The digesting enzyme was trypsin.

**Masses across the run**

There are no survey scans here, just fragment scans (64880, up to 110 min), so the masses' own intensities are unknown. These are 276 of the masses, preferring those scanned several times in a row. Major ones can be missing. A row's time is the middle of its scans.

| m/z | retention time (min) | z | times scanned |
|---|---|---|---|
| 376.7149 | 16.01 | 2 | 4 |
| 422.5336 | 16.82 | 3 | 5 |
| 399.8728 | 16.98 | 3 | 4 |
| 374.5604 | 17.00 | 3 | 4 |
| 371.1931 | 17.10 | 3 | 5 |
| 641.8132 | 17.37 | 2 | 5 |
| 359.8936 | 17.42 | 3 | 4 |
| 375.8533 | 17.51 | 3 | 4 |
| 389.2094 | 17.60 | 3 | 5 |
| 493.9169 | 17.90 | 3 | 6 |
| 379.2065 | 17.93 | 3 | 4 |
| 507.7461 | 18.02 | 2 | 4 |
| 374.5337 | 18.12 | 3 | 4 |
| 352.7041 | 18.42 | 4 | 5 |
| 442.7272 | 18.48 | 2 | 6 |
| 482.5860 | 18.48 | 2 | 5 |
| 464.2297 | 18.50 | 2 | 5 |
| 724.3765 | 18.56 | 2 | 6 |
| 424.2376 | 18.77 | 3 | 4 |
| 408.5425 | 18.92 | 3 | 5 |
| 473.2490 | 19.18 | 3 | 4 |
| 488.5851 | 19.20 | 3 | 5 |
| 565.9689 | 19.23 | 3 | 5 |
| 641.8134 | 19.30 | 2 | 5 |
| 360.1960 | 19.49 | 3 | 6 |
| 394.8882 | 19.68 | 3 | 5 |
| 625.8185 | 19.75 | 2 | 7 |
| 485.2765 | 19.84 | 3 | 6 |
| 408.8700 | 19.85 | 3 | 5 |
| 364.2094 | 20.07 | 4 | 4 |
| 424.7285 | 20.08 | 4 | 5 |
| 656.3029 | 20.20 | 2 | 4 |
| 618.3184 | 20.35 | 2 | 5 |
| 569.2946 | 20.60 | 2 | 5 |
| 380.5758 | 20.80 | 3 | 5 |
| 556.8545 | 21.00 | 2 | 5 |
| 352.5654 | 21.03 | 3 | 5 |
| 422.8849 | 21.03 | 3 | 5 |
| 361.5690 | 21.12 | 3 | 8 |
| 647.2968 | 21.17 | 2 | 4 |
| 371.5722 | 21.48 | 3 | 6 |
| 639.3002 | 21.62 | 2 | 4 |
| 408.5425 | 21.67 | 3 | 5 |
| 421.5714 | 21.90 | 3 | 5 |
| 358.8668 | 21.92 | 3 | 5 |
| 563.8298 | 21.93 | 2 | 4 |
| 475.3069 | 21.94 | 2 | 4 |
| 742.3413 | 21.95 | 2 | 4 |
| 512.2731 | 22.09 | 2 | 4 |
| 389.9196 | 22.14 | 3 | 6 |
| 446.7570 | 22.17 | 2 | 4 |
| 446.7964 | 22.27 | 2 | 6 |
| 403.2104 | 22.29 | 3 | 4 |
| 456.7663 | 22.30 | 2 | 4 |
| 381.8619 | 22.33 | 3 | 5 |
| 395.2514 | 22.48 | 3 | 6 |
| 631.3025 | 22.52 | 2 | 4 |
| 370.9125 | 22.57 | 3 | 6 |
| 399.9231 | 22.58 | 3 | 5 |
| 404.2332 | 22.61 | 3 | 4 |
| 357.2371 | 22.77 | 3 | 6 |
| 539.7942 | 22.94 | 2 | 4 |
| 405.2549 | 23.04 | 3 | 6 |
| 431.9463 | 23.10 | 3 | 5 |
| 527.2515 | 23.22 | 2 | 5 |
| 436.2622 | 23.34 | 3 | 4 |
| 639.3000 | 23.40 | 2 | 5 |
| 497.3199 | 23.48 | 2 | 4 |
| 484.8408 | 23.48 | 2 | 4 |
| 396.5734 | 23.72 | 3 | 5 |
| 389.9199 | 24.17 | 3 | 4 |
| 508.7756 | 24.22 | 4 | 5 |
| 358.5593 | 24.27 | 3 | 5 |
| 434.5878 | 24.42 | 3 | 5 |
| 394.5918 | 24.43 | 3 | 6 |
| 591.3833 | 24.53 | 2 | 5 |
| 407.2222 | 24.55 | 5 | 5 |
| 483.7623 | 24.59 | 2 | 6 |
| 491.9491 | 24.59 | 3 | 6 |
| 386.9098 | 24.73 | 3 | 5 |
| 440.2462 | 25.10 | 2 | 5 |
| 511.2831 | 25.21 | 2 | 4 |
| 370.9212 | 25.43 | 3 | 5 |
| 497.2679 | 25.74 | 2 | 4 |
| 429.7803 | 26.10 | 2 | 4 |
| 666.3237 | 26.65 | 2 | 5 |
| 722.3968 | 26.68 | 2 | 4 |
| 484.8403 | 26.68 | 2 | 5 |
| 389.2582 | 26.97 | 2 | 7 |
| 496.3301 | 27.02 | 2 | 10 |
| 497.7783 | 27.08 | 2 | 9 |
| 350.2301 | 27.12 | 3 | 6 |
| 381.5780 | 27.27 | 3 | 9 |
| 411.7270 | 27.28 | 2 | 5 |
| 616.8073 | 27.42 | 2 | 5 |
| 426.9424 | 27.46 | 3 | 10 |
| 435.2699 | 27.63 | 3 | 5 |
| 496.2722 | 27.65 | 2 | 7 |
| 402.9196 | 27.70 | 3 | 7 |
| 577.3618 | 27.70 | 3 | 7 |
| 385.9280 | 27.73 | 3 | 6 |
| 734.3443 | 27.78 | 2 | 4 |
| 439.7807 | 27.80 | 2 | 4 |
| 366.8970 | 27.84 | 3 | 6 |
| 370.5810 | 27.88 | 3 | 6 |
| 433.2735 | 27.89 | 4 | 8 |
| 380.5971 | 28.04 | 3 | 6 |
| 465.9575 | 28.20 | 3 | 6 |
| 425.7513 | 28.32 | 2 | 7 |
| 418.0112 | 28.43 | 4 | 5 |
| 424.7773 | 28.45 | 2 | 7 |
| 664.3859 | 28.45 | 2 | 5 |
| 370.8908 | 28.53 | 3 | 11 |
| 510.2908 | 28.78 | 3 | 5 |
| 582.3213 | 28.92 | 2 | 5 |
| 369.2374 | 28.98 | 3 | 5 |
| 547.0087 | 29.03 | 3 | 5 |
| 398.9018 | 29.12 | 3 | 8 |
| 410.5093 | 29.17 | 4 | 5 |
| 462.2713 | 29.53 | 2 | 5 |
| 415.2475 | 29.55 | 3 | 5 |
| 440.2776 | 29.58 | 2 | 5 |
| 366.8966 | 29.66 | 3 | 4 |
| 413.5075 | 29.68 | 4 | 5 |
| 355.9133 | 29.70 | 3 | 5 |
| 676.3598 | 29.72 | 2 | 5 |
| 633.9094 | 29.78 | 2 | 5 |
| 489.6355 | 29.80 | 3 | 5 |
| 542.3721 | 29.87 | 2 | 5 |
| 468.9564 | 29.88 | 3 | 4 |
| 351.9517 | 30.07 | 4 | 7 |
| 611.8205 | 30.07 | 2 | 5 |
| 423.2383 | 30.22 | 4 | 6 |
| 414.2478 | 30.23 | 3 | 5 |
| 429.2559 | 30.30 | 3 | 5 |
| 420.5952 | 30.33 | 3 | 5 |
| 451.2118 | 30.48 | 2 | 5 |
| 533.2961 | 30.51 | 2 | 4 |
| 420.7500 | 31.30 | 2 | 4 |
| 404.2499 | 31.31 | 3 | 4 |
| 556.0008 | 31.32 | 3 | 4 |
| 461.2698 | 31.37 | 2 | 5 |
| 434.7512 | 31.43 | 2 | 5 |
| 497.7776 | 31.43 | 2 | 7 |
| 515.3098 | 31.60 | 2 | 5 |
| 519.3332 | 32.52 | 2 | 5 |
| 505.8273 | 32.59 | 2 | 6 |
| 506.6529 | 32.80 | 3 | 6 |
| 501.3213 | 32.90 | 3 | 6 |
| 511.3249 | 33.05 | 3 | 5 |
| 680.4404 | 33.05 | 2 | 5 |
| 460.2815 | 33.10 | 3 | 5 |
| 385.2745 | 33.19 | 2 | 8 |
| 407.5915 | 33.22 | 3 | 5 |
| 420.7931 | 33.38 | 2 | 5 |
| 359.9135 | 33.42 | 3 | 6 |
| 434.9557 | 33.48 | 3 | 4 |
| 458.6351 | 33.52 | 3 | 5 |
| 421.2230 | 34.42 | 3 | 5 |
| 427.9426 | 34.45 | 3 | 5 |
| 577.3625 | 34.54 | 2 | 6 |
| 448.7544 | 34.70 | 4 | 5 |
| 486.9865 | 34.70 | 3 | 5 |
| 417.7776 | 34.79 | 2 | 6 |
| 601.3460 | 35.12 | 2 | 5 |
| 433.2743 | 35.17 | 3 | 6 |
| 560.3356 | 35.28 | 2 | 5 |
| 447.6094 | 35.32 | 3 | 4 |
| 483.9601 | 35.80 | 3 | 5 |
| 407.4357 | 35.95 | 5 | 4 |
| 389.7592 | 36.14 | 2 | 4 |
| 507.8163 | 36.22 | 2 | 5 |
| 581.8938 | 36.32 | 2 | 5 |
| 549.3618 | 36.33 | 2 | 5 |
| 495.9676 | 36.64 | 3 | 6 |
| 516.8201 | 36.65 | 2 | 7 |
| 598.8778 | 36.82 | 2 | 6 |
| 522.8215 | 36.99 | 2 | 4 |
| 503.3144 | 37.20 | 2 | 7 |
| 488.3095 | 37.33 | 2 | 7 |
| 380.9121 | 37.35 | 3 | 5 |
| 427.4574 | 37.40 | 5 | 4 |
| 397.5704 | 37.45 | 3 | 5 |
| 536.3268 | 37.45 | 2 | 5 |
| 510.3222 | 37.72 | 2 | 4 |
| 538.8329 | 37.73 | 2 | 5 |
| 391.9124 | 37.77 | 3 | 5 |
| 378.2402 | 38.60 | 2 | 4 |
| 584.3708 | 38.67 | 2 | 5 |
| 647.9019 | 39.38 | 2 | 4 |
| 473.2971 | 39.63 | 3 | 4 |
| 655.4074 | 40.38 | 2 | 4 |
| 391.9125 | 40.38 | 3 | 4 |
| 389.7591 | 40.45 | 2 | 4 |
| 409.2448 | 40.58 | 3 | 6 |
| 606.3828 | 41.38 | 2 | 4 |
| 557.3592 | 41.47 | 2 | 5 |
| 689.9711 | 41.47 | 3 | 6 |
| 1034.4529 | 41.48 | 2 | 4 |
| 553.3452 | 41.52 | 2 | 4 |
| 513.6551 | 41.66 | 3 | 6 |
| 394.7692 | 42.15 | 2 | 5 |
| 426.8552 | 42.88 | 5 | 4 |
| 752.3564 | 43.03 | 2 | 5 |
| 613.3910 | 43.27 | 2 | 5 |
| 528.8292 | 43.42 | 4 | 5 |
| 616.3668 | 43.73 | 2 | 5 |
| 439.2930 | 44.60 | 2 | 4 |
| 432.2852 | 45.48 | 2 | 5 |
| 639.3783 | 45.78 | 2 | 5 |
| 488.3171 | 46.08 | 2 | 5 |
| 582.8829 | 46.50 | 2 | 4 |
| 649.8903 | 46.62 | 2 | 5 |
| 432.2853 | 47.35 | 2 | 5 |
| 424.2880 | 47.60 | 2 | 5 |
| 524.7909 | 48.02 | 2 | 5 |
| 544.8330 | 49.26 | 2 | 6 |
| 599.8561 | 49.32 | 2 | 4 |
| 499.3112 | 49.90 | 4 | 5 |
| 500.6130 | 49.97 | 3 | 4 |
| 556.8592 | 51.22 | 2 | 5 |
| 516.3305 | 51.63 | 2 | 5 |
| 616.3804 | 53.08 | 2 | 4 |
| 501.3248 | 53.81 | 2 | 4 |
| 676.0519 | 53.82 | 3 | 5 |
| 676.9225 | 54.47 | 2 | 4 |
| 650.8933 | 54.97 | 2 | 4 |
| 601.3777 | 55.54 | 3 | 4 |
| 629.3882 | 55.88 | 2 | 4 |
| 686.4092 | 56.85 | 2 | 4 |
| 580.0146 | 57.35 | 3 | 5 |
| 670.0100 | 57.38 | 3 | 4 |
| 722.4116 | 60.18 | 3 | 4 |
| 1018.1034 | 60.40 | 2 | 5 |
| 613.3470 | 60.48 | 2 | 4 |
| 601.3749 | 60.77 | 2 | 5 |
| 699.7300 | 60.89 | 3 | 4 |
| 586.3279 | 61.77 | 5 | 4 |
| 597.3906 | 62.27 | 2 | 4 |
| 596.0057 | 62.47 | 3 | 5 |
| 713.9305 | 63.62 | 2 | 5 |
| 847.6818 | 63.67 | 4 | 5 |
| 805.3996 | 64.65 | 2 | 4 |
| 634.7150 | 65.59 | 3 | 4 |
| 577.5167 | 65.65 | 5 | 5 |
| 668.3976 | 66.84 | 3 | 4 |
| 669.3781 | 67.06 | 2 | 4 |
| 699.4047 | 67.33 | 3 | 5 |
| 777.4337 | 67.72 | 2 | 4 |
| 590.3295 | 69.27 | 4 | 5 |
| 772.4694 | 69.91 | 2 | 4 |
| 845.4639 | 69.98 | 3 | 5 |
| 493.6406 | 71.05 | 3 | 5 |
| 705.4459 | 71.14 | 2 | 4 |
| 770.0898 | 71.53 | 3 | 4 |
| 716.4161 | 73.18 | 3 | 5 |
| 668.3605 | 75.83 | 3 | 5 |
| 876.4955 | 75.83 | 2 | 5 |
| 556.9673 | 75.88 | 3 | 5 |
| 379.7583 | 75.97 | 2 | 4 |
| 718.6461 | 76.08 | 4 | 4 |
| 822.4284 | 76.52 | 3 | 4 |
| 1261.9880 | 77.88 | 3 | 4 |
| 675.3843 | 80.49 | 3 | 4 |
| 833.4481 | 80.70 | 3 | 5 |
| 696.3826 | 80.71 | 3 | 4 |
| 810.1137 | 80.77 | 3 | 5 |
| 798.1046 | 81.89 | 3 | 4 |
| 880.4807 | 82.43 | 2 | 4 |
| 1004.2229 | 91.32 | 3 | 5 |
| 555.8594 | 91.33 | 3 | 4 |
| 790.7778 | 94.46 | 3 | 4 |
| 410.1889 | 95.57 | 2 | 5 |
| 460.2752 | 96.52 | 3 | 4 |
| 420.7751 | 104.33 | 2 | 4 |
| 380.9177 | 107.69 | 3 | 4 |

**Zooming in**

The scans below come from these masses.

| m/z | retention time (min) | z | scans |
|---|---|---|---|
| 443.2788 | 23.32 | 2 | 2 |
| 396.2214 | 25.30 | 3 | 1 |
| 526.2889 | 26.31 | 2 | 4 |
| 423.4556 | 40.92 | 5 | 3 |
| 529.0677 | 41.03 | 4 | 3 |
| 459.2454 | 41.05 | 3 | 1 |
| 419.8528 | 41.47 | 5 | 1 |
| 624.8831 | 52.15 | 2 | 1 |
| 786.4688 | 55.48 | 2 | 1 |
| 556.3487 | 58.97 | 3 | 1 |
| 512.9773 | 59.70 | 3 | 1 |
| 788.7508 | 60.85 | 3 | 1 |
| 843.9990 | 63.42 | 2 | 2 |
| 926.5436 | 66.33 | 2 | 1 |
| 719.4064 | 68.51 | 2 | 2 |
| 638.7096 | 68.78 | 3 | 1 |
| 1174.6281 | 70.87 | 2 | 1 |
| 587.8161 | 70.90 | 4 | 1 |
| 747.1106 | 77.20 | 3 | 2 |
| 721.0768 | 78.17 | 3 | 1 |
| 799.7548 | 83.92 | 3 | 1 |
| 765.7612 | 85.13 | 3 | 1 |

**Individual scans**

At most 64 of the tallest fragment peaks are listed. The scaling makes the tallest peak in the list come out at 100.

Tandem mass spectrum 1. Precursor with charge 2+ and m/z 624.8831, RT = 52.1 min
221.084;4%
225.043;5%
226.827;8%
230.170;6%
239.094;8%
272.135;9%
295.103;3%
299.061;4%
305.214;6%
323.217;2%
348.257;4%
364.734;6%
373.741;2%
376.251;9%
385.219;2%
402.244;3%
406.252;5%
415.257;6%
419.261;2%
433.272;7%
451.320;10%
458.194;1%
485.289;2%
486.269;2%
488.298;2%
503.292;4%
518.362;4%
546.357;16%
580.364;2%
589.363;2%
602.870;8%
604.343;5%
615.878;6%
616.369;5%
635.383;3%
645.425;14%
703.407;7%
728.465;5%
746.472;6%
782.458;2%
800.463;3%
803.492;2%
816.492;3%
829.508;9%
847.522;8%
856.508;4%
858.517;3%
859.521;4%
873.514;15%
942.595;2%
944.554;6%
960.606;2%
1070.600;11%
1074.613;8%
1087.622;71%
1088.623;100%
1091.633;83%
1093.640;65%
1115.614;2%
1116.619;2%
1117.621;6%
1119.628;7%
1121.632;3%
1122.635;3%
Marked peaks:
  402.244 y(3)+ +INR
  503.292 y(4)+ +T
  604.343 y(5)+ +T
  703.407 y(6)+ +V
  816.492 y(7)+ +I
  873.514 y(8)+ +G
  376.251 b(1)+ +[TMTpro]-A
  433.272 b(2)+ +G
  546.357 b(3)+ +I
  645.425 b(4)+ +V
  746.472 b(5)+ +T
  847.522 b(6)+ +T
  960.606 b(7)+ +I
  272.135 y(2)-NH3+
  385.219 y(3)-NH3+
  486.269 y(4)-NH3+
  415.257 b(2)-H2O+
  728.465 b(5)-H2O+
  829.508 b(6)-H2O+
  942.595 b(7)-H2O+
  348.257 a(1)+
  518.362 a(3)+
  615.878 precursor-H2O++
  616.369 precursor-NH3++
  305.214 intact tag
ID: [TMTpro]-AGIVTTINR
Posterior probability: 99%
Other possibilities: n/a

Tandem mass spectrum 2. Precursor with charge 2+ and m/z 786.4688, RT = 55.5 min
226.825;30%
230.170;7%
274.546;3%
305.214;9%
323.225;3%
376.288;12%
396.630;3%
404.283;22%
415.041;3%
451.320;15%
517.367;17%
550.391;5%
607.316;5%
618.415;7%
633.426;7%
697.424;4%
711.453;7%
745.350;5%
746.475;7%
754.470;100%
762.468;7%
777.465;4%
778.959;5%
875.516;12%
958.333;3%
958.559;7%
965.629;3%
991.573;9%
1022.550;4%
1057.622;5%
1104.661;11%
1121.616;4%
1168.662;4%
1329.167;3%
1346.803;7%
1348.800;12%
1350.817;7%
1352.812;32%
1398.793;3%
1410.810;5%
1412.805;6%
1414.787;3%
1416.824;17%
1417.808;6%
Marked peaks:
  451.320 y(1)+ +K[TMTpro]
  550.391 y(2)+ +V
  697.424 y(3)+ +M[Oxidation]
  1168.662 y(7)+
  404.283 b(1)+ +[TMTpro]-V
  517.367 b(2)+ +L
  618.415 b(3)+ +T
  746.475 b(4)+ +Q
  875.516 b(5)+ +E
  1022.550 b(6)+ +M[Oxidation]
  1121.616 b(7)+ +V
  633.426 y(3)-CH4SO+
  762.468 y(4)-CH4SO+
  991.573 y(6)-CH4SO+
  1104.661 y(7)-CH4SO+
  958.559 b(6)-CH4SO+
  1057.622 b(7)-CH4SO+
  376.288 a(1)+
  754.470 precursor-CH4SO++
  777.465 precursor-H2O++
  305.214 intact tag
ID: [TMTpro]-VLTQEM[Oxidation]VK[TMTpro]
Posterior probability: 99%
Other possibilities: n/a

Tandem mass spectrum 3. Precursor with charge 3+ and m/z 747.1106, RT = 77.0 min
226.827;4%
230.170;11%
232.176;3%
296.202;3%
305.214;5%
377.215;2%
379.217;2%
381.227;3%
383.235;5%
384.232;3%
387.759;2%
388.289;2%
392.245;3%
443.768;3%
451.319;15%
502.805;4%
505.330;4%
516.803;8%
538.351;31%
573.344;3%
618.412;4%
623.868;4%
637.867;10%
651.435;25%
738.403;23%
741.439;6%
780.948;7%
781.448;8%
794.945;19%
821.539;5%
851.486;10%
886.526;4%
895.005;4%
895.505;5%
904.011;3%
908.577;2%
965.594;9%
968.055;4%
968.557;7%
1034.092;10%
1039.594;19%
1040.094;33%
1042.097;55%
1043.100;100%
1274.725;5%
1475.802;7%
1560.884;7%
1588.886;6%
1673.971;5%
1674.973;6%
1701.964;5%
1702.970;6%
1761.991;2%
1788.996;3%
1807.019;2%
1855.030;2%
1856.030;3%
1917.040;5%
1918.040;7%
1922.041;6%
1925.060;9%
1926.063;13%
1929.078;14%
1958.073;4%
Marked peaks:
  451.319 y(1)+ +K[TMTpro]
  538.351 y(2)+ +S
  651.435 y(3)+ +L
  821.539 y(5)+ +GI
  908.577 y(6)+ +S
  965.594 y(7)+ +G
  392.245 b(1)+ +[TMTpro]-S
  505.330 b(2)+ +L
  618.412 b(3)+ +L
  387.759 b(4)++ +R
  516.803 b(6)++ +EE
  573.344 b(7)++ +I
  1274.725 b(8)+ +E
  637.867 b(8)++
  1475.802 b(11)+ +GSG
  738.403 b(11)++
  1588.886 b(12)+ +I
  794.945 b(12)++
  1701.964 b(13)+ +L
  851.486 b(13)++
  1788.996 b(14)+ +S
  895.005 b(14)++
  886.526 b(5)-NH3+
  443.768 b(5)-NH3++
  1560.884 a(12)+
  1673.971 a(13)+
  741.439 precursor-NH3+++
  305.214 intact tag
  895.505 b(14)++ isotope
  1674.973 a(13)+ isotope
  1702.970 b(13)+ isotope
ID: [TMTpro]-SLLREEIEGSGILSK[TMTpro]
Posterior probability: 99%
Other possibilities: n/a

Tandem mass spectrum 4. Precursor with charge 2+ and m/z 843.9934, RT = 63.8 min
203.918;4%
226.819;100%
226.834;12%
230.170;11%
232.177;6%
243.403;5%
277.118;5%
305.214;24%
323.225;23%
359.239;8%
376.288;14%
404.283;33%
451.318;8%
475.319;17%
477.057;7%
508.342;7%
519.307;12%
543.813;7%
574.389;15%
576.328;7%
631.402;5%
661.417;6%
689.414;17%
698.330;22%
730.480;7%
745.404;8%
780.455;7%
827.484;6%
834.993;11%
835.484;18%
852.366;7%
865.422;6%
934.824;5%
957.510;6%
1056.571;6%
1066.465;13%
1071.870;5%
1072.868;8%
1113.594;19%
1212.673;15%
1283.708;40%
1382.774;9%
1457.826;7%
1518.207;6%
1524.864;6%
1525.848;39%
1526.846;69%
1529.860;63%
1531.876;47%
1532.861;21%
Marked peaks:
  359.239 y(3)+ +LAR
  957.510 y(8)+
  1056.571 y(9)+ +V
  1113.594 y(10)+ +G
  1212.673 y(11)+ +V
  1283.708 y(12)+ +A
  404.283 b(1)+ +[TMTpro]-V
  475.319 b(2)+ +A
  574.389 b(3)+ +V
  631.402 b(4)+ +G
  730.480 b(5)+ +V
  827.484 b(6)-NH3+
  376.288 a(1)+
  834.993 precursor-H2O++
  835.484 precursor-NH3++
  305.214 intact tag
ID: [TMTpro]-VAVGVNNQLELAR
Posterior probability: 99%
Other possibilities: n/a

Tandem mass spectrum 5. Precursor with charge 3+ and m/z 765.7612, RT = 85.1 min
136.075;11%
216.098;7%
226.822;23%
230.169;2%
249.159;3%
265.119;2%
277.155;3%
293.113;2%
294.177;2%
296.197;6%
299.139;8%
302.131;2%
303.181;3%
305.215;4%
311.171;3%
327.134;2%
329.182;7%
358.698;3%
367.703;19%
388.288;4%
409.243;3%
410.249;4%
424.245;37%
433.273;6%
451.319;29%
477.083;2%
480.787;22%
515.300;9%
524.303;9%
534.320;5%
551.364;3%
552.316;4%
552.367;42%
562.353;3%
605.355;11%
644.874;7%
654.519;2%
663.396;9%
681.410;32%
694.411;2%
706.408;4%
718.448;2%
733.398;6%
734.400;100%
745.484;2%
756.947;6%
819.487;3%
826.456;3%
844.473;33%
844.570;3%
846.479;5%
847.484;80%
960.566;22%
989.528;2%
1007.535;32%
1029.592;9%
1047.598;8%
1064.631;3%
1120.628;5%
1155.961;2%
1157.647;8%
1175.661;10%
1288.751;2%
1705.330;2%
Marked peaks:
  451.319 y(1)+ +K[TMTpro]
  552.367 y(2)+ +T
  681.410 y(3)+ +E
  844.473 y(4)+ +Y
  1007.535 y(5)+ +Y
  1120.628 y(6)+ +I
  433.273 b(1)+ +[TMTpro]-Q
  534.320 b(2)+ +T
  605.355 b(3)+ +A
  734.400 b(4)+ +E
  847.484 b(5)+ +I
  960.566 b(6)+ +I
  1047.598 b(7)+ +S
  1175.661 b(8)+ +Q
  1288.751 b(9)+ +I
  663.396 y(3)-H2O+
  826.456 y(4)-H2O+
  989.528 y(5)-H2O+
  1029.592 b(7)-H2O+
  1157.647 b(8)-H2O+
  706.408 a(4)+
  819.487 a(5)+
  216.098 int. SQ
  249.159 int. IY-CO
  265.119 int. YE-CO
  277.155 int. IY
  293.113 int. YE
  299.139 int. YY-CO
  311.171 int. ISQ-H2O
  327.134 int. YY
  329.182 int. ISQ
  136.075 Imm-Y
  305.215 intact tag
ID: [TMTpro]-QTAEIISQIYYETK[TMTpro]
Posterior probability: 99%
Other possibilities: n/a

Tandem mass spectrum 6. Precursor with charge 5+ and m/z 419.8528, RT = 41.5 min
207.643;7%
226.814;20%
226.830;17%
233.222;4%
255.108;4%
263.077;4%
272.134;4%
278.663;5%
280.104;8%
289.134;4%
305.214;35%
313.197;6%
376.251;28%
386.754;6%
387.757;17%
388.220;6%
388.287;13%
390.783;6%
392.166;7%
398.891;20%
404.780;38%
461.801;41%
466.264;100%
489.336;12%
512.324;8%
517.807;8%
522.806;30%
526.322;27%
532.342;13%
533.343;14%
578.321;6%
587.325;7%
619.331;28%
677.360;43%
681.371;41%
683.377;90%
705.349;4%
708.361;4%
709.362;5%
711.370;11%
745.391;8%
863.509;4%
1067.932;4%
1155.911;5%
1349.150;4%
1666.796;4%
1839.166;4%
Marked peaks:
  272.134 y(2)+ +D[Dehydrated]R
  619.331 y(5)+ +PLH
  388.220 y(6)++ +R
  466.264 y(8)++ +GV
  522.806 y(9)++ +I
  587.325 y(10)++ +E
  376.251 b(1)+ +[TMTpro]-A
  404.780 b(2)++ +K[TMTpro]
  461.801 b(3)++ +N
  526.322 b(4)++ +E
  255.108 y(2)-NH3+
  392.166 y(3)-NH3+
  578.321 y(10)-H2O++
  517.807 b(4)-NH3++
  313.197 int. GVR
  305.214 intact tag
ID: [TMTpro]-AK[TMTpro]NEIGVRPLHD[Dehydrated]R
Posterior probability: 85%
Other possibilities: n/a

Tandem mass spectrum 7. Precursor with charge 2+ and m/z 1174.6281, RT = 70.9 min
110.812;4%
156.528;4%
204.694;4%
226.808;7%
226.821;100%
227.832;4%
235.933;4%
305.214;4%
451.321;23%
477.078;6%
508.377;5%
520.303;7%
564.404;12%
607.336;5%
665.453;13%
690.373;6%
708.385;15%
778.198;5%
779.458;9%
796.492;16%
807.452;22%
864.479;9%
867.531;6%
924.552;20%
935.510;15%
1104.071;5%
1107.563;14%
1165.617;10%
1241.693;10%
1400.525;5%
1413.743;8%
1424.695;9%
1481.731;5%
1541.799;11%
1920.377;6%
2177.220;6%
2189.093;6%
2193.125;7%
Marked peaks:
  451.321 y(1)+ +K[TMTpro]
  564.404 y(2)+ +L
  665.453 y(3)+ +T
  796.492 y(4)+ +M
  867.531 y(5)+ +A
  924.552 y(6)+ +G
  1241.693 y(9)+ +SMV
  1413.743 y(11)+ +GD
  1541.799 y(13)+ +GA
  520.303 b(2)+ +[TMTpro]-SQ
  607.336 b(3)+ +S
  708.385 b(4)+ +T
  807.452 b(5)+ +V
  864.479 b(6)+ +G
  935.510 b(7)+ +A
  1107.563 b(9)+ +GD
  1424.695 b(12)+ +SMV
  1481.731 b(13)+ +G
  690.373 b(4)-H2O+
  779.458 a(5)+
  1165.617 precursor-H2O++
  305.214 intact tag
ID: [TMTpro]-SQSTVGAGDSMVGAMTLK[TMTpro]
Posterior probability: 99%
Other possibilities: n/a

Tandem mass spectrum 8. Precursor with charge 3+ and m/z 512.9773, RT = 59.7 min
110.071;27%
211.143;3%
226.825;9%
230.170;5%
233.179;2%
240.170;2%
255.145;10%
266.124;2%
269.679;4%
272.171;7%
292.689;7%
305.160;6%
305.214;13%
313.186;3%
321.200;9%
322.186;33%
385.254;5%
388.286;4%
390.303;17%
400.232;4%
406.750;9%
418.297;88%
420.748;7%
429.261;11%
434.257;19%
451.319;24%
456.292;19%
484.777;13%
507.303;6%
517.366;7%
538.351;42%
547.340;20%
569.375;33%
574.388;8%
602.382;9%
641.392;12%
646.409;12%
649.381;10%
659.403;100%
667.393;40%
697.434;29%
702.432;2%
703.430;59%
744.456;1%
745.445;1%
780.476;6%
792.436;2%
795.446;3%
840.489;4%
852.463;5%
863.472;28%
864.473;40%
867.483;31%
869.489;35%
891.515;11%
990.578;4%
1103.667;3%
Marked peaks:
  272.171 y(2)+ +PR
  385.254 y(3)+ +L
  456.292 y(4)+ +A
  569.375 y(5)+ +L
  697.434 y(6)+ +Q
  891.515 y(8)+ +GH
  990.578 y(9)+ +V
  1103.667 y(10)+ +L
  434.257 b(1)+ +[TMTpro]-E
  547.340 b(2)+ +L
  646.409 b(3)+ +V
  703.430 b(4)+ +G
  840.489 b(5)+ +H
  420.748 b(5)++
  484.777 b(6)++ +Q
  255.145 y(2)-NH3+
  507.303 precursor-NH3+++
  313.186 int. QLA
  110.071 Imm-H
  305.214 intact tag
ID: [TMTpro]-ELVGHQLALPR
Posterior probability: 99%
Other possibilities: n/a

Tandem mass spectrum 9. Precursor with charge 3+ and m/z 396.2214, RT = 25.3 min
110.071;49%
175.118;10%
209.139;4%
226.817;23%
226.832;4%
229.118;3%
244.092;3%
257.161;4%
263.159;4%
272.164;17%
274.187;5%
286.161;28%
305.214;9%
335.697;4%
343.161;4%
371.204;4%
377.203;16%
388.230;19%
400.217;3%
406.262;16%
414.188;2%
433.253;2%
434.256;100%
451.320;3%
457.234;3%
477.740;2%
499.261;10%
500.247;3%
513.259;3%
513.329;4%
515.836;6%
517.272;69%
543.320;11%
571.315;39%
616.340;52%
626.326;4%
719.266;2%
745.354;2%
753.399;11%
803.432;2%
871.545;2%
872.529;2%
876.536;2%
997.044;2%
Marked peaks:
  175.118 y(1)+ +R
  274.187 y(2)+ +V
  388.230 y(3)+ +N
  517.272 y(4)+ +E
  616.340 y(5)+ +V
  753.399 y(6)+ +H
  377.203 y(6)++
  434.256 b(1)+ +[TMTpro]-E
  571.315 b(2)+ +H
  286.161 b(2)++
  335.697 b(3)++ +V
  400.217 b(4)++ +E
  457.234 b(5)++ +N
  257.161 y(2)-NH3+
  371.204 y(3)-NH3+
  499.261 y(4)-H2O+
  500.247 y(4)-NH3+
  406.262 a(1)+
  543.320 a(2)+
  229.118 int. VE
  244.092 int. EN
  343.161 int. VEN
  110.071 Imm-H
  305.214 intact tag
ID: [TMTpro]-EHVENVR
Posterior probability: 99%
Other possibilities: n/a

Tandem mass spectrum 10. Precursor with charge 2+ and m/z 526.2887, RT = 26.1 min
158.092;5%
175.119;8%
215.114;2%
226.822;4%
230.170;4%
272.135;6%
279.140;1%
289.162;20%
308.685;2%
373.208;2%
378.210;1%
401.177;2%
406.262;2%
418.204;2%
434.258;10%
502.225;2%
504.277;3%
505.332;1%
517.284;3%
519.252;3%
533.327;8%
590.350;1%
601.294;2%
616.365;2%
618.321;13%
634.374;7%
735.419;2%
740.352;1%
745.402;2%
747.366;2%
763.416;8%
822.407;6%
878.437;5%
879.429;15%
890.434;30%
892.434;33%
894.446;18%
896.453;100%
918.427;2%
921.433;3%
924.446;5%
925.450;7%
Marked peaks:
  175.119 y(1)+ +R
  289.162 y(3)+ +GG
  418.204 y(4)+ +E
  519.252 y(5)+ +T
  618.321 y(6)+ +V
  434.258 b(1)+ +[TMTpro]-E
  533.327 b(2)+ +V
  634.374 b(3)+ +T
  763.416 b(4)+ +E
  158.092 y(1)-NH3+
  215.114 y(2)-NH3+
  272.135 y(3)-NH3+
  401.177 y(4)-NH3+
  502.225 y(5)-NH3+
  601.294 y(6)-NH3+
  616.365 b(3)-H2O+
  745.402 b(4)-H2O+
  406.262 a(1)+
  505.332 a(2)+
  735.419 a(4)+
  517.284 precursor-H2O++
ID: [TMTpro]-EVTEGGR
Posterior probability: 99%
Other possibilities: n/a

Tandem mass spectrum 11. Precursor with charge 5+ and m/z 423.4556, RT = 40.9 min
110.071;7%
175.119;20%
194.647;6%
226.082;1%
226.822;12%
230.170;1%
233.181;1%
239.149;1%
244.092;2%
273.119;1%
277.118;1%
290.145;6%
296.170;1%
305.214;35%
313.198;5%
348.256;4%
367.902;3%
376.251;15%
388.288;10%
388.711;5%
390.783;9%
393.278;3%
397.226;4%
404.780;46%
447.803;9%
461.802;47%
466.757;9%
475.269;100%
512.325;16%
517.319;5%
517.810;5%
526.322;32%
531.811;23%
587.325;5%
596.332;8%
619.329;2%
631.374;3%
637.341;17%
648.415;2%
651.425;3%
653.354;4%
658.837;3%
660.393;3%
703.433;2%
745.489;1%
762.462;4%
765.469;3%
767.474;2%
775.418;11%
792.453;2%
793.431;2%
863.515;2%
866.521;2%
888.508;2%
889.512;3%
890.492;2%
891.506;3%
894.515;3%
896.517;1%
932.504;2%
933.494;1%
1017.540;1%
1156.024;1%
Against scan 6, this peptide measures about 18.01 Da heavier. Recurring here: that scan's b(1)+, b(2)++, b(3)++ and b(4)++. Moved by the same mass, divided by the ion's charge: scan 6's y(2)+ to 290.145, y(5)+ to 637.341, y(6)++ to 397.226, y(8)++ to 475.269, y(9)++ to 531.811.
Marked peaks:
  175.119 y(1)+ +R
  290.145 y(2)+ +D
  637.341 y(5)+ +PLH
  397.226 y(6)++ +R
  475.269 y(8)++ +GV
  531.811 y(9)++ +I
  596.332 y(10)++ +E
  653.354 y(11)++ +N
  376.251 b(1)+ +[TMTpro]-A
  404.780 b(2)++ +K[TMTpro]
  461.802 b(3)++ +N
  526.322 b(4)++ +E
  273.119 y(2)-NH3+
  619.329 y(5)-H2O+
  388.711 y(6)-NH3++
  932.504 y(8)-NH3+
  466.757 y(8)-NH3++
  587.325 y(10)-H2O++
  517.319 b(4)-H2O++
  517.810 b(4)-NH3++
  348.256 a(1)+
  226.082 int. NE-H2O
  244.092 int. NE
  313.198 int. GVR
  110.071 Imm-H
  305.214 intact tag
ID: [TMTpro]-AK[TMTpro]NEIGVRPLHDR
Posterior probability: 99%
Other possibilities: n/a

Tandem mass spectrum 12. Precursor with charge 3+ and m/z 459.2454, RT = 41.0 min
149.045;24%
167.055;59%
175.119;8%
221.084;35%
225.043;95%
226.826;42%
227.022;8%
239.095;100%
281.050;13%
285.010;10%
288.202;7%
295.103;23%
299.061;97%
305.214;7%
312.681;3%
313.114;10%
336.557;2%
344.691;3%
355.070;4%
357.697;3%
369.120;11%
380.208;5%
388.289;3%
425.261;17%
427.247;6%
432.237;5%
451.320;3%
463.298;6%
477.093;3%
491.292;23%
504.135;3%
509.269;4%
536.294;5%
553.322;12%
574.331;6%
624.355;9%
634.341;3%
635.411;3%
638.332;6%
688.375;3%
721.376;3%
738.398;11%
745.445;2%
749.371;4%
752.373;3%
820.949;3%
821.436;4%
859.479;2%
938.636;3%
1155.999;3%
Marked peaks:
  175.119 y(1)+ +R
  288.202 y(2)+ +L
  425.261 y(3)+ +H
  553.322 y(4)+ +Q
  624.355 y(5)+ +A
  312.681 y(5)++
  738.398 y(6)+ +N
  491.292 b(1)+ +[TMTpro]-W
  638.332 b(2)+ +M[Oxidation]
  752.373 b(3)+ +N
  536.294 y(4)-NH3+
  721.376 y(6)-NH3+
  821.436 y(7)-CH4SO+
  574.331 b(2)-CH4SO+
  688.375 b(3)-CH4SO+
  463.298 a(1)+
  305.214 intact tag
ID: [TMTpro]-WM[Oxidation]NAQHLR
Posterior probability: 99%
Other possibilities: n/a

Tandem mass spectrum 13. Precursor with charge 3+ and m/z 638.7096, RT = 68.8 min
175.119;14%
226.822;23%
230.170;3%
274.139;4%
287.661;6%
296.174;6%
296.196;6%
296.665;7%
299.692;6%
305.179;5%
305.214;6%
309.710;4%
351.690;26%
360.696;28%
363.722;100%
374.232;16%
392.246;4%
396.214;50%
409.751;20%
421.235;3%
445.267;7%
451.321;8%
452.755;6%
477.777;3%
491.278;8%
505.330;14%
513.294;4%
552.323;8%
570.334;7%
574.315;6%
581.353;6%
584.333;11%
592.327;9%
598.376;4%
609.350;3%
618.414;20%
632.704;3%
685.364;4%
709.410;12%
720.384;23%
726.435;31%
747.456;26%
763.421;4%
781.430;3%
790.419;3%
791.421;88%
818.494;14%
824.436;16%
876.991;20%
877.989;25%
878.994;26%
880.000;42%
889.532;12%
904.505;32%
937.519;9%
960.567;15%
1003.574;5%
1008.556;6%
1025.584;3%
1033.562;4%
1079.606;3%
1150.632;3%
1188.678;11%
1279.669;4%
Marked peaks:
  175.119 y(1)+ +R
  598.376 y(5)+
  299.692 y(5)++
  726.435 y(7)+ +GA
  363.722 y(7)++
  421.235 y(8)++ +D
  477.777 y(9)++ +I
  1025.584 y(10)+ +A
  513.294 y(10)++
  584.333 y(12)++ +AA
  392.246 b(1)+ +[TMTpro]-S
  505.330 b(2)+ +L
  618.414 b(3)+ +I
  747.456 b(4)+ +E
  818.494 b(5)+ +A
  889.532 b(6)+ +A
  960.567 b(7)+ +A
  1188.678 b(9)+ +ID
  581.353 y(5)-NH3+
  709.410 y(7)-NH3+
  824.436 y(8)-NH3+
  937.519 y(9)-NH3+
  1008.556 y(10)-NH3+
  1150.632 y(12)-NH3+
  1279.669 y(13)-NH3+
  632.704 precursor-H2O+++
  305.214 intact tag
ID: [TMTpro]-SLIEAAAIDGAGPIRR
Posterior probability: 99%
Other possibilities: n/a

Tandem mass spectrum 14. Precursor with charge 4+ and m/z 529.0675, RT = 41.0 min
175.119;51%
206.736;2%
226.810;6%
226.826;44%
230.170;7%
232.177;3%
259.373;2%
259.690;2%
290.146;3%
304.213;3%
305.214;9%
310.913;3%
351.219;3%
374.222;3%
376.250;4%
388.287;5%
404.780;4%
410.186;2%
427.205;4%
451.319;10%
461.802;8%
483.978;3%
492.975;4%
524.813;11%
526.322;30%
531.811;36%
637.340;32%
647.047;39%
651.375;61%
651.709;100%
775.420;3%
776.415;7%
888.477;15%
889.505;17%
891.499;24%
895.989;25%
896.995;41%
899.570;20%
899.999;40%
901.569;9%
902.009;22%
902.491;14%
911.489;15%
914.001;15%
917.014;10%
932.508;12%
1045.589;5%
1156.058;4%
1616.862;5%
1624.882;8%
Same neutral mass as scan 11, in a different charge state and at about the same time. Shared peaks include scan 11's b(1)+, b(2)++, b(3)++, b(4)++, y(1)+, y(2)+, y(5)+ and y(9)++.
Marked peaks:
  175.119 y(1)+ +R
  290.146 y(2)+ +D
  427.205 y(3)+ +H
  637.340 y(5)+ +PL
  531.811 y(9)++
  376.250 b(1)+ +[TMTpro]-A
  404.780 b(2)++ +K[TMTpro]
  461.802 b(3)++ +N
  526.322 b(4)++ +E
  492.975 b(8)+++
  647.047 b(12)+++
  776.415 y(6)-NH3+
  932.508 y(8)-NH3+
  1045.589 y(9)-NH3+
  524.813 precursor-NH3++++
  305.214 intact tag
ID: [TMTpro]-AK[TMTpro]NEIGVRPLHDR
Posterior probability: 99%
Other possibilities: n/a

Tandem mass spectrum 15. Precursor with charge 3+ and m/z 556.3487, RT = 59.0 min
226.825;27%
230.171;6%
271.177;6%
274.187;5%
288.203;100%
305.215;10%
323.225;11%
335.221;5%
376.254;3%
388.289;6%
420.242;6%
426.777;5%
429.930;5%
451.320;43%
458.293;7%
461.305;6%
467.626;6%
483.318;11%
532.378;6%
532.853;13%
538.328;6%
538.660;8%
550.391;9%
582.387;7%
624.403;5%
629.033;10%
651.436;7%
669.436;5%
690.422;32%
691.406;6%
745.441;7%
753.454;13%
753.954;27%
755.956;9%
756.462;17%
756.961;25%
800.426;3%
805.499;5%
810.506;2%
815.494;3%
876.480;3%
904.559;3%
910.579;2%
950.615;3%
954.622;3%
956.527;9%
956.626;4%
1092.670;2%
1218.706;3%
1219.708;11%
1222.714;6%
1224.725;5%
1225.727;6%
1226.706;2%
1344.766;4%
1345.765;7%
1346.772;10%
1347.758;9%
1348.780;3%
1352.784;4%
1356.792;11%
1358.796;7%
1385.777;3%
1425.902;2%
Marked peaks:
  288.203 y(2)+ +LR
  815.494 y(7)+
  624.403 y(8)++ +K[TMTpro]
  420.242 b(1)+ +[TMTpro]-D
  426.777 b(2)++ +K[TMTpro]
  483.318 b(3)++ +I
  532.853 b(4)++ +V
  582.387 b(5)++ +V
  690.422 b(7)++ +TD
  271.177 y(2)-NH3+
  305.215 intact tag
ID: [TMTpro]-DK[TMTpro]IVVTDLR
Posterior probability: 98%
Other possibilities: n/a

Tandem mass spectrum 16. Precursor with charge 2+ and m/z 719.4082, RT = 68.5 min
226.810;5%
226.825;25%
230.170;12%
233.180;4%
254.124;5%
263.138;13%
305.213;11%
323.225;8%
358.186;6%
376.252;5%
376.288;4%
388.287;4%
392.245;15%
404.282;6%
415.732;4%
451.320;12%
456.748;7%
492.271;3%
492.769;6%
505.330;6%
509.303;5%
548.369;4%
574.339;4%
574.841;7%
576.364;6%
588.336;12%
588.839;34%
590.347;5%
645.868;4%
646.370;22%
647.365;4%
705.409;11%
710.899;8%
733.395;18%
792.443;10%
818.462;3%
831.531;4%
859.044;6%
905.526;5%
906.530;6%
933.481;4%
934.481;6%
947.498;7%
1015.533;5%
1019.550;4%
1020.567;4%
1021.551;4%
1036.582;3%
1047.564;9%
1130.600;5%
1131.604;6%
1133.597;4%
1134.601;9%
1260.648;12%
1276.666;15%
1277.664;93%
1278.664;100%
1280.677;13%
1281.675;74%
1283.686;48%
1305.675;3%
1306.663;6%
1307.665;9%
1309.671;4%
Marked peaks:
  263.138 y(2)+ +PF
  646.370 y(5)+ +LNR
  733.395 y(6)+ +S
  933.481 y(8)+ +AE
  392.245 b(1)+ +[TMTpro]-S
  505.330 b(2)+ +I
  576.364 b(3)+ +A
  705.409 b(4)+ +E
  792.443 b(5)+ +S
  905.526 b(6)+ +L
  1019.550 b(7)+ +N
  588.336 b(8)++ +R
  548.369 a(3)+
  710.899 precursor-NH3++
  305.213 intact tag
ID: [TMTpro]-SIAESLNRPF
Posterior probability: 90%
Other possibilities: n/a

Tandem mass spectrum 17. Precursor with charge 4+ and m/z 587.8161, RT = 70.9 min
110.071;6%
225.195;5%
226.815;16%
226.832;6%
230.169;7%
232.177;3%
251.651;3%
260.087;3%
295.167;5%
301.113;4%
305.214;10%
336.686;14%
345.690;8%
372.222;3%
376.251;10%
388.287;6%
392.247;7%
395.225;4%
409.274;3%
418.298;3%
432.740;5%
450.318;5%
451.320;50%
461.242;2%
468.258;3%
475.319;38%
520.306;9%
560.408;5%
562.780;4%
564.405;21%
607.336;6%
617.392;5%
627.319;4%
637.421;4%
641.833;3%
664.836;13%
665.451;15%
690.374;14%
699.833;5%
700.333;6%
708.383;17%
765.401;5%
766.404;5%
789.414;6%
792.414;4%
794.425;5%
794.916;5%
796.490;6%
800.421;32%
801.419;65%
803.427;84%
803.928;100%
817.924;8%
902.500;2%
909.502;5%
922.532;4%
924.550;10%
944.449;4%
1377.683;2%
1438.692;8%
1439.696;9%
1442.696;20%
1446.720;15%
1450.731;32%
The same neutral mass as scan 7, in a different charge state and at about the same time. Recurring here: scan 7's b(2)+, b(3)+, b(4)+, y(1)+, y(2)+, y(3)+, y(4)+ and y(6)+.
Marked peaks:
  451.320 y(1)+ +K[TMTpro]
  564.405 y(2)+ +L
  665.451 y(3)+ +T
  796.490 y(4)+ +M
  924.550 y(6)+ +GA
  392.247 b(1)+ +[TMTpro]-S
  520.306 b(2)+ +Q
  607.336 b(3)+ +S
  708.383 b(4)+ +T
  690.374 b(4)-H2O+
  305.214 intact tag
ID: [TMTpro]-SQSTVGAGDSMVGAMTLK[TMTpro]
Posterior probability: 99%
Other possibilities: n/a

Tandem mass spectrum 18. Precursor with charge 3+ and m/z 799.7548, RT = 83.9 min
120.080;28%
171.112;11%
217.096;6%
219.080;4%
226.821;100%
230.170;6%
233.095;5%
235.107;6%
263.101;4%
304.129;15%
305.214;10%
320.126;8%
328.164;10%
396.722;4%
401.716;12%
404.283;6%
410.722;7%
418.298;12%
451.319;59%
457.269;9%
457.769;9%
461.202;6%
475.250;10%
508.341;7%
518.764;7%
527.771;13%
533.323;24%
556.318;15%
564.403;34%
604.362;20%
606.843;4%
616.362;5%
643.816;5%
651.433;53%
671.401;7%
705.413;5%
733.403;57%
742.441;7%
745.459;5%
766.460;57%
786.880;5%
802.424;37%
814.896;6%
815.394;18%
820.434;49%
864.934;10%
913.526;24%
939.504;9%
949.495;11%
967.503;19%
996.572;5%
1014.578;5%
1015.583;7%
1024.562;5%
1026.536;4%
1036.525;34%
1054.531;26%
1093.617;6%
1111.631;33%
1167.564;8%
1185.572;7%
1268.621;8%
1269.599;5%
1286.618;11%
Marked peaks:
  451.319 y(1)+ +K[TMTpro]
  564.403 y(2)+ +L
  651.433 y(3)+ +S
  766.460 y(4)+ +N[Deamidated]
  913.526 y(5)+ +F
  457.269 y(5)++
  1014.578 y(6)+ +T
  1111.631 y(7)+ +P
  556.318 y(7)++
  606.843 y(8)++ +T
  418.298 b(1)+ +[TMTpro]-I
  533.323 b(2)+ +D
  604.362 b(3)+ +A
  733.403 b(4)+ +E
  820.434 b(5)+ +S
  967.503 b(6)+ +F
  1054.531 b(7)+ +S
  1185.572 b(8)+ +M
  1286.618 b(9)+ +T
  996.572 y(6)-H2O+
  1093.617 y(7)-H2O+
  802.424 b(5)-H2O+
  949.495 b(6)-H2O+
  1036.525 b(7)-H2O+
  1167.564 b(8)-H2O+
  1268.621 b(9)-H2O+
  705.413 a(4)+
  939.504 a(6)+
  1026.536 a(7)+
  217.096 int. SF-H2O
  219.080 int. SM
  233.095 int. MT
  235.107 int. SF
  263.101 int. FN[Deamidated]
  320.126 int. SMT
  461.202 int. PTFN[Deamidated]
  120.080 Imm-F
  305.214 intact tag
  457.769 y(5)++ isotope
ID: [TMTpro]-IDAESFSMTPTFN[Deamidated]SLK[TMTpro]
Posterior probability: 99%
Other possibilities: n/a

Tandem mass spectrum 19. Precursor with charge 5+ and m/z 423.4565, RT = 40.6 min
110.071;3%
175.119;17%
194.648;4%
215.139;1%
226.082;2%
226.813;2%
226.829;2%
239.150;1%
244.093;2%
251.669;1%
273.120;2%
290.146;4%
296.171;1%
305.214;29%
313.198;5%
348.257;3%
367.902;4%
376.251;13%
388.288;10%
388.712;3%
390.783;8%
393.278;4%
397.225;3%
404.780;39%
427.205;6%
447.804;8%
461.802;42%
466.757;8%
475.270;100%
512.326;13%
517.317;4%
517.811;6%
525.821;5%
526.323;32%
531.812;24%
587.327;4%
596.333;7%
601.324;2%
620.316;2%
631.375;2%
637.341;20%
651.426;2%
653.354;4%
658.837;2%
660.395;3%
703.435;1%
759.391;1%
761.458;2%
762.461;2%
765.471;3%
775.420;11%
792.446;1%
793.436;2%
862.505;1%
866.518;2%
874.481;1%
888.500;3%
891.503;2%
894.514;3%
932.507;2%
The same precursor as scan 11 and at about the same time. The peaks in common include scan 11's y(1)+, y(2)+, y(5)+, y(6)++, y(8)++, y(9)++, y(10)++ and y(11)++.
Marked peaks:
  175.119 y(1)+ +R
  290.146 y(2)+ +D
  427.205 y(3)+ +H
  637.341 y(5)+ +PL
  793.436 y(6)+ +R
  397.225 y(6)++
  475.270 y(8)++ +GV
  531.812 y(9)++ +I
  596.333 y(10)++ +E
  653.354 y(11)++ +N
  376.251 b(1)+ +[TMTpro]-A
  404.780 b(2)++ +K[TMTpro]
  461.802 b(3)++ +N
  526.323 b(4)++ +E
  273.120 y(2)-NH3+
  620.316 y(5)-NH3+
  388.712 y(6)-NH3++
  932.507 y(8)-NH3+
  466.757 y(8)-NH3++
  587.327 y(10)-H2O++
  517.317 b(4)-H2O++
  517.811 b(4)-NH3++
  348.257 a(1)+
  226.082 int. NE-H2O
  244.093 int. NE
  313.198 int. GVR
  110.071 Imm-H
  305.214 intact tag
ID: [TMTpro]-AK[TMTpro]NEIGVRPLHDR
Posterior probability: 99%
Other possibilities: n/a

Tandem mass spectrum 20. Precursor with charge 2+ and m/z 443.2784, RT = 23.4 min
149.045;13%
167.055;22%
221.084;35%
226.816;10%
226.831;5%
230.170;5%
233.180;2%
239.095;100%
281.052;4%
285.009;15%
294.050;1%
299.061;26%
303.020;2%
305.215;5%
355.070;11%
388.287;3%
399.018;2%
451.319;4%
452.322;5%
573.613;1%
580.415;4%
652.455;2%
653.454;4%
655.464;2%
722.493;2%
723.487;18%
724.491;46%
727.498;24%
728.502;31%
Marked peaks: no assignments
ID: unidentified

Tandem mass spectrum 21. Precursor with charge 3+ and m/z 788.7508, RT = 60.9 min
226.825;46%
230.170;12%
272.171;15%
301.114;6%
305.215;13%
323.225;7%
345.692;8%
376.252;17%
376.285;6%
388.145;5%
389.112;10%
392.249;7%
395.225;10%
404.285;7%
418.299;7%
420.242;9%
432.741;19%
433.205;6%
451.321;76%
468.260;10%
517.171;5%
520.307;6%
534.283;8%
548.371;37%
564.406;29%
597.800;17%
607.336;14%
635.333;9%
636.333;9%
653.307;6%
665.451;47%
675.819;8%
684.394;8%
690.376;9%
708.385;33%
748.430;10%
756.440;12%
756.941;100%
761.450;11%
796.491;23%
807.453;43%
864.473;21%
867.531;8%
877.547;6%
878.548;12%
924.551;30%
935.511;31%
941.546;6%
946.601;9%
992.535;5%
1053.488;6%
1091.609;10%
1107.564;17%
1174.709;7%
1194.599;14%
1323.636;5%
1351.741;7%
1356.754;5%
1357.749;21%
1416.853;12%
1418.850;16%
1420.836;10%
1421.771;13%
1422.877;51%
Relative to scan 7, the neutral mass is about 15.99 Da heavier. Recurring here: scan 7's b(7)+, b(9)+, y(1)+, y(2)+, y(3)+, y(4)+, y(5)+ and y(6)+.
Marked peaks:
  451.321 y(1)+ +K[TMTpro]
  564.406 y(2)+ +L
  665.451 y(3)+ +T
  796.491 y(4)+ +M
  867.531 y(5)+ +A
  924.551 y(6)+ +G
  392.249 b(1)+ +[TMTpro]-S
  520.307 b(2)+ +Q
  607.336 b(3)+ +S
  708.385 b(4)+ +T
  807.453 b(5)+ +V
  864.473 b(6)+ +G
  935.511 b(7)+ +A
  992.535 b(8)+ +G
  1107.564 b(9)+ +D
  1194.599 b(10)+ +S
  690.376 b(4)-H2O+
  301.114 int. GAGD
  305.215 intact tag
ID: [TMTpro]-SQSTVGAGDSM[Oxidation]VGAMTLK[TMTpro]
Posterior probability: 99%
Other possibilities: n/a

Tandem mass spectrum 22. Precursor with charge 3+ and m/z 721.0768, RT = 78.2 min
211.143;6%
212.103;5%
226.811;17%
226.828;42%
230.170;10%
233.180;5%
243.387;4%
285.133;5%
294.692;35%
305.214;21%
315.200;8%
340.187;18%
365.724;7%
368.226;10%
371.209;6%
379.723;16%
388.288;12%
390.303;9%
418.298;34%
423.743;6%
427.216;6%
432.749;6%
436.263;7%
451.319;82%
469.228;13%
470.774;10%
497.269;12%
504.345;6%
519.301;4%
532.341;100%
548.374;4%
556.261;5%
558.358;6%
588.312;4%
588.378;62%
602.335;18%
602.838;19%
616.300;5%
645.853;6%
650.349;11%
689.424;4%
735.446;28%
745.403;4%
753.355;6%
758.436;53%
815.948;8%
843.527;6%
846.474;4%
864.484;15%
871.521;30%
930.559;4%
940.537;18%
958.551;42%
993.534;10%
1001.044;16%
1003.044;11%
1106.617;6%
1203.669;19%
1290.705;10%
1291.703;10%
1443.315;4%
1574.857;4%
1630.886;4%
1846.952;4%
Marked peaks:
  451.319 y(1)+ +K[TMTpro]
  588.378 y(2)+ +H
  294.692 y(2)++
  735.446 y(3)+ +F
  368.226 y(3)++
  864.484 y(4)+ +E
  432.749 y(4)++
  993.534 y(5)+ +E
  497.269 y(5)++
  1106.617 y(6)+ +L
  1203.669 y(7)+ +P
  602.335 y(7)++
  1290.705 y(8)+ +S
  645.853 y(8)++
  418.298 b(1)+ +[TMTpro]-L
  532.341 b(2)+ +N
  758.436 b(4)+ +PE
  871.521 b(5)+ +L
  958.551 b(6)+ +S
  846.474 y(4)-H2O+
  423.743 y(4)-H2O++
  940.537 b(6)-H2O+
  390.303 a(1)+
  504.345 a(2)+
  843.527 a(5)+
  930.559 a(6)+
  211.143 int. PL
  212.103 int. NP
  285.133 int. FH
  340.187 int. PEL
  427.216 int. PELS
  469.228 int. PLEE
  616.300 int. PLEEF
  753.355 int. PLEEFH
  305.214 intact tag
  602.838 y(7)++ isotope
  1291.703 y(8)+ isotope
ID: [TMTpro]-LNPELSPLEEFHK[TMTpro]
Posterior probability: 99%
Other possibilities: n/a

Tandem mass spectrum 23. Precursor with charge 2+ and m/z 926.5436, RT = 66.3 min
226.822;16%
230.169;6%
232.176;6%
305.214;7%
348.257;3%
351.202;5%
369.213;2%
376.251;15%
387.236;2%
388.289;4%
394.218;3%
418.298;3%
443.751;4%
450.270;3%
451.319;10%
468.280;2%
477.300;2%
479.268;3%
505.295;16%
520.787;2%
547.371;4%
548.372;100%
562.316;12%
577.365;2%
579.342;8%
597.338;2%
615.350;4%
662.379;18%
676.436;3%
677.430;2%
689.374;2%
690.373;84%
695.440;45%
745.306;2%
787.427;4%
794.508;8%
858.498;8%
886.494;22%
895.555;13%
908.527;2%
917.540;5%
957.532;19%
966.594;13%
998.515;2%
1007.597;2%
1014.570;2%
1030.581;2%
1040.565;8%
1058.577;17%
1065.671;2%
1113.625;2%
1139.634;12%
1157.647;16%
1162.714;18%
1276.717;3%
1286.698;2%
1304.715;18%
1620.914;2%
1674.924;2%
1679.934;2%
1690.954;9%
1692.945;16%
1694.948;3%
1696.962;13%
Marked peaks:
  451.319 y(1)+ +K[TMTpro]
  548.372 y(2)+ +P
  695.440 y(3)+ +F
  794.508 y(4)+ +V
  895.555 y(5)+ +T
  966.594 y(6)+ +A
  1065.671 y(7)+ +V
  1162.714 y(8)+ +P
  376.251 b(1)+ +[TMTpro]-A
  505.295 b(2)+ +E
  562.316 b(3)+ +G
  690.373 b(4)+ +Q
  787.427 b(5)+ +P
  886.494 b(6)+ +V
  957.532 b(7)+ +A
  1058.577 b(8)+ +T
  1157.647 b(9)+ +V
  1304.715 b(10)+ +F
  677.430 y(3)-H2O+
  1040.565 b(8)-H2O+
  1139.634 b(9)-H2O+
  1286.698 b(10)-H2O+
  348.257 a(1)+
  477.300 a(2)+
  662.379 a(4)+
  858.498 a(6)+
  1030.581 a(8)+
  1276.717 a(10)+
  917.540 precursor-H2O++
  369.213 int. PVAT
  468.280 int. PVATV
  615.350 int. PVATVF
  305.214 intact tag
ID: [TMTpro]-AEGQPVATVFPK[TMTpro]
Posterior probability: 99%
Other possibilities: n/a

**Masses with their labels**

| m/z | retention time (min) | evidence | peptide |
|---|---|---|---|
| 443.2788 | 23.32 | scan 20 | no label |
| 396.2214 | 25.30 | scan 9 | [TMTpro]-EHVENVR |
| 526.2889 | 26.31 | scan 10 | [TMTpro]-EVTEGGR |
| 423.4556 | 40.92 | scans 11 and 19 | [TMTpro]-AK[TMTpro]NEIGVRPLHDR |
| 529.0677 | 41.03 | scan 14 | [TMTpro]-AK[TMTpro]NEIGVRPLHDR |
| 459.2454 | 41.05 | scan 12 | [TMTpro]-WM[Oxidation]NAQHLR |
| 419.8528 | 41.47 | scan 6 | [TMTpro]-AK[TMTpro]NEIGVRPLHD[Dehydrated]R |
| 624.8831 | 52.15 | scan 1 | [TMTpro]-AGIVTTINR |
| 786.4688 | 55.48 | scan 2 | [TMTpro]-VLTQEM[Oxidation]VK[TMTpro] |
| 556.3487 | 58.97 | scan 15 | [TMTpro]-DK[TMTpro]IVVTDLR |
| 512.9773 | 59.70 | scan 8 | [TMTpro]-ELVGHQLALPR |
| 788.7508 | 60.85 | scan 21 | [TMTpro]-SQSTVGAGDSM[Oxidation]VGAMTLK[TMTpro] |
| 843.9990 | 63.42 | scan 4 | [TMTpro]-VAVGVNNQLELAR |
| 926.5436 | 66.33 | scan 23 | [TMTpro]-AEGQPVATVFPK[TMTpro] |
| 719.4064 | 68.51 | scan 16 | [TMTpro]-SIAESLNRPF |
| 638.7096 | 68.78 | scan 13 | [TMTpro]-SLIEAAAIDGAGPIRR |
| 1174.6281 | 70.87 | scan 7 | [TMTpro]-SQSTVGAGDSMVGAMTLK[TMTpro] |
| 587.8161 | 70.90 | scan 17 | [TMTpro]-SQSTVGAGDSMVGAMTLK[TMTpro] |
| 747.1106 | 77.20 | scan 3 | [TMTpro]-SLLREEIEGSGILSK[TMTpro] |
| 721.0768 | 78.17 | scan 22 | [TMTpro]-LNPELSPLEEFHK[TMTpro] |
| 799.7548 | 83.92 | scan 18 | [TMTpro]-IDAESFSMTPTFN[Deamidated]SLK[TMTpro] |
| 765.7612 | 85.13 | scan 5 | [TMTpro]-QTAEIISQIYYETK[TMTpro] |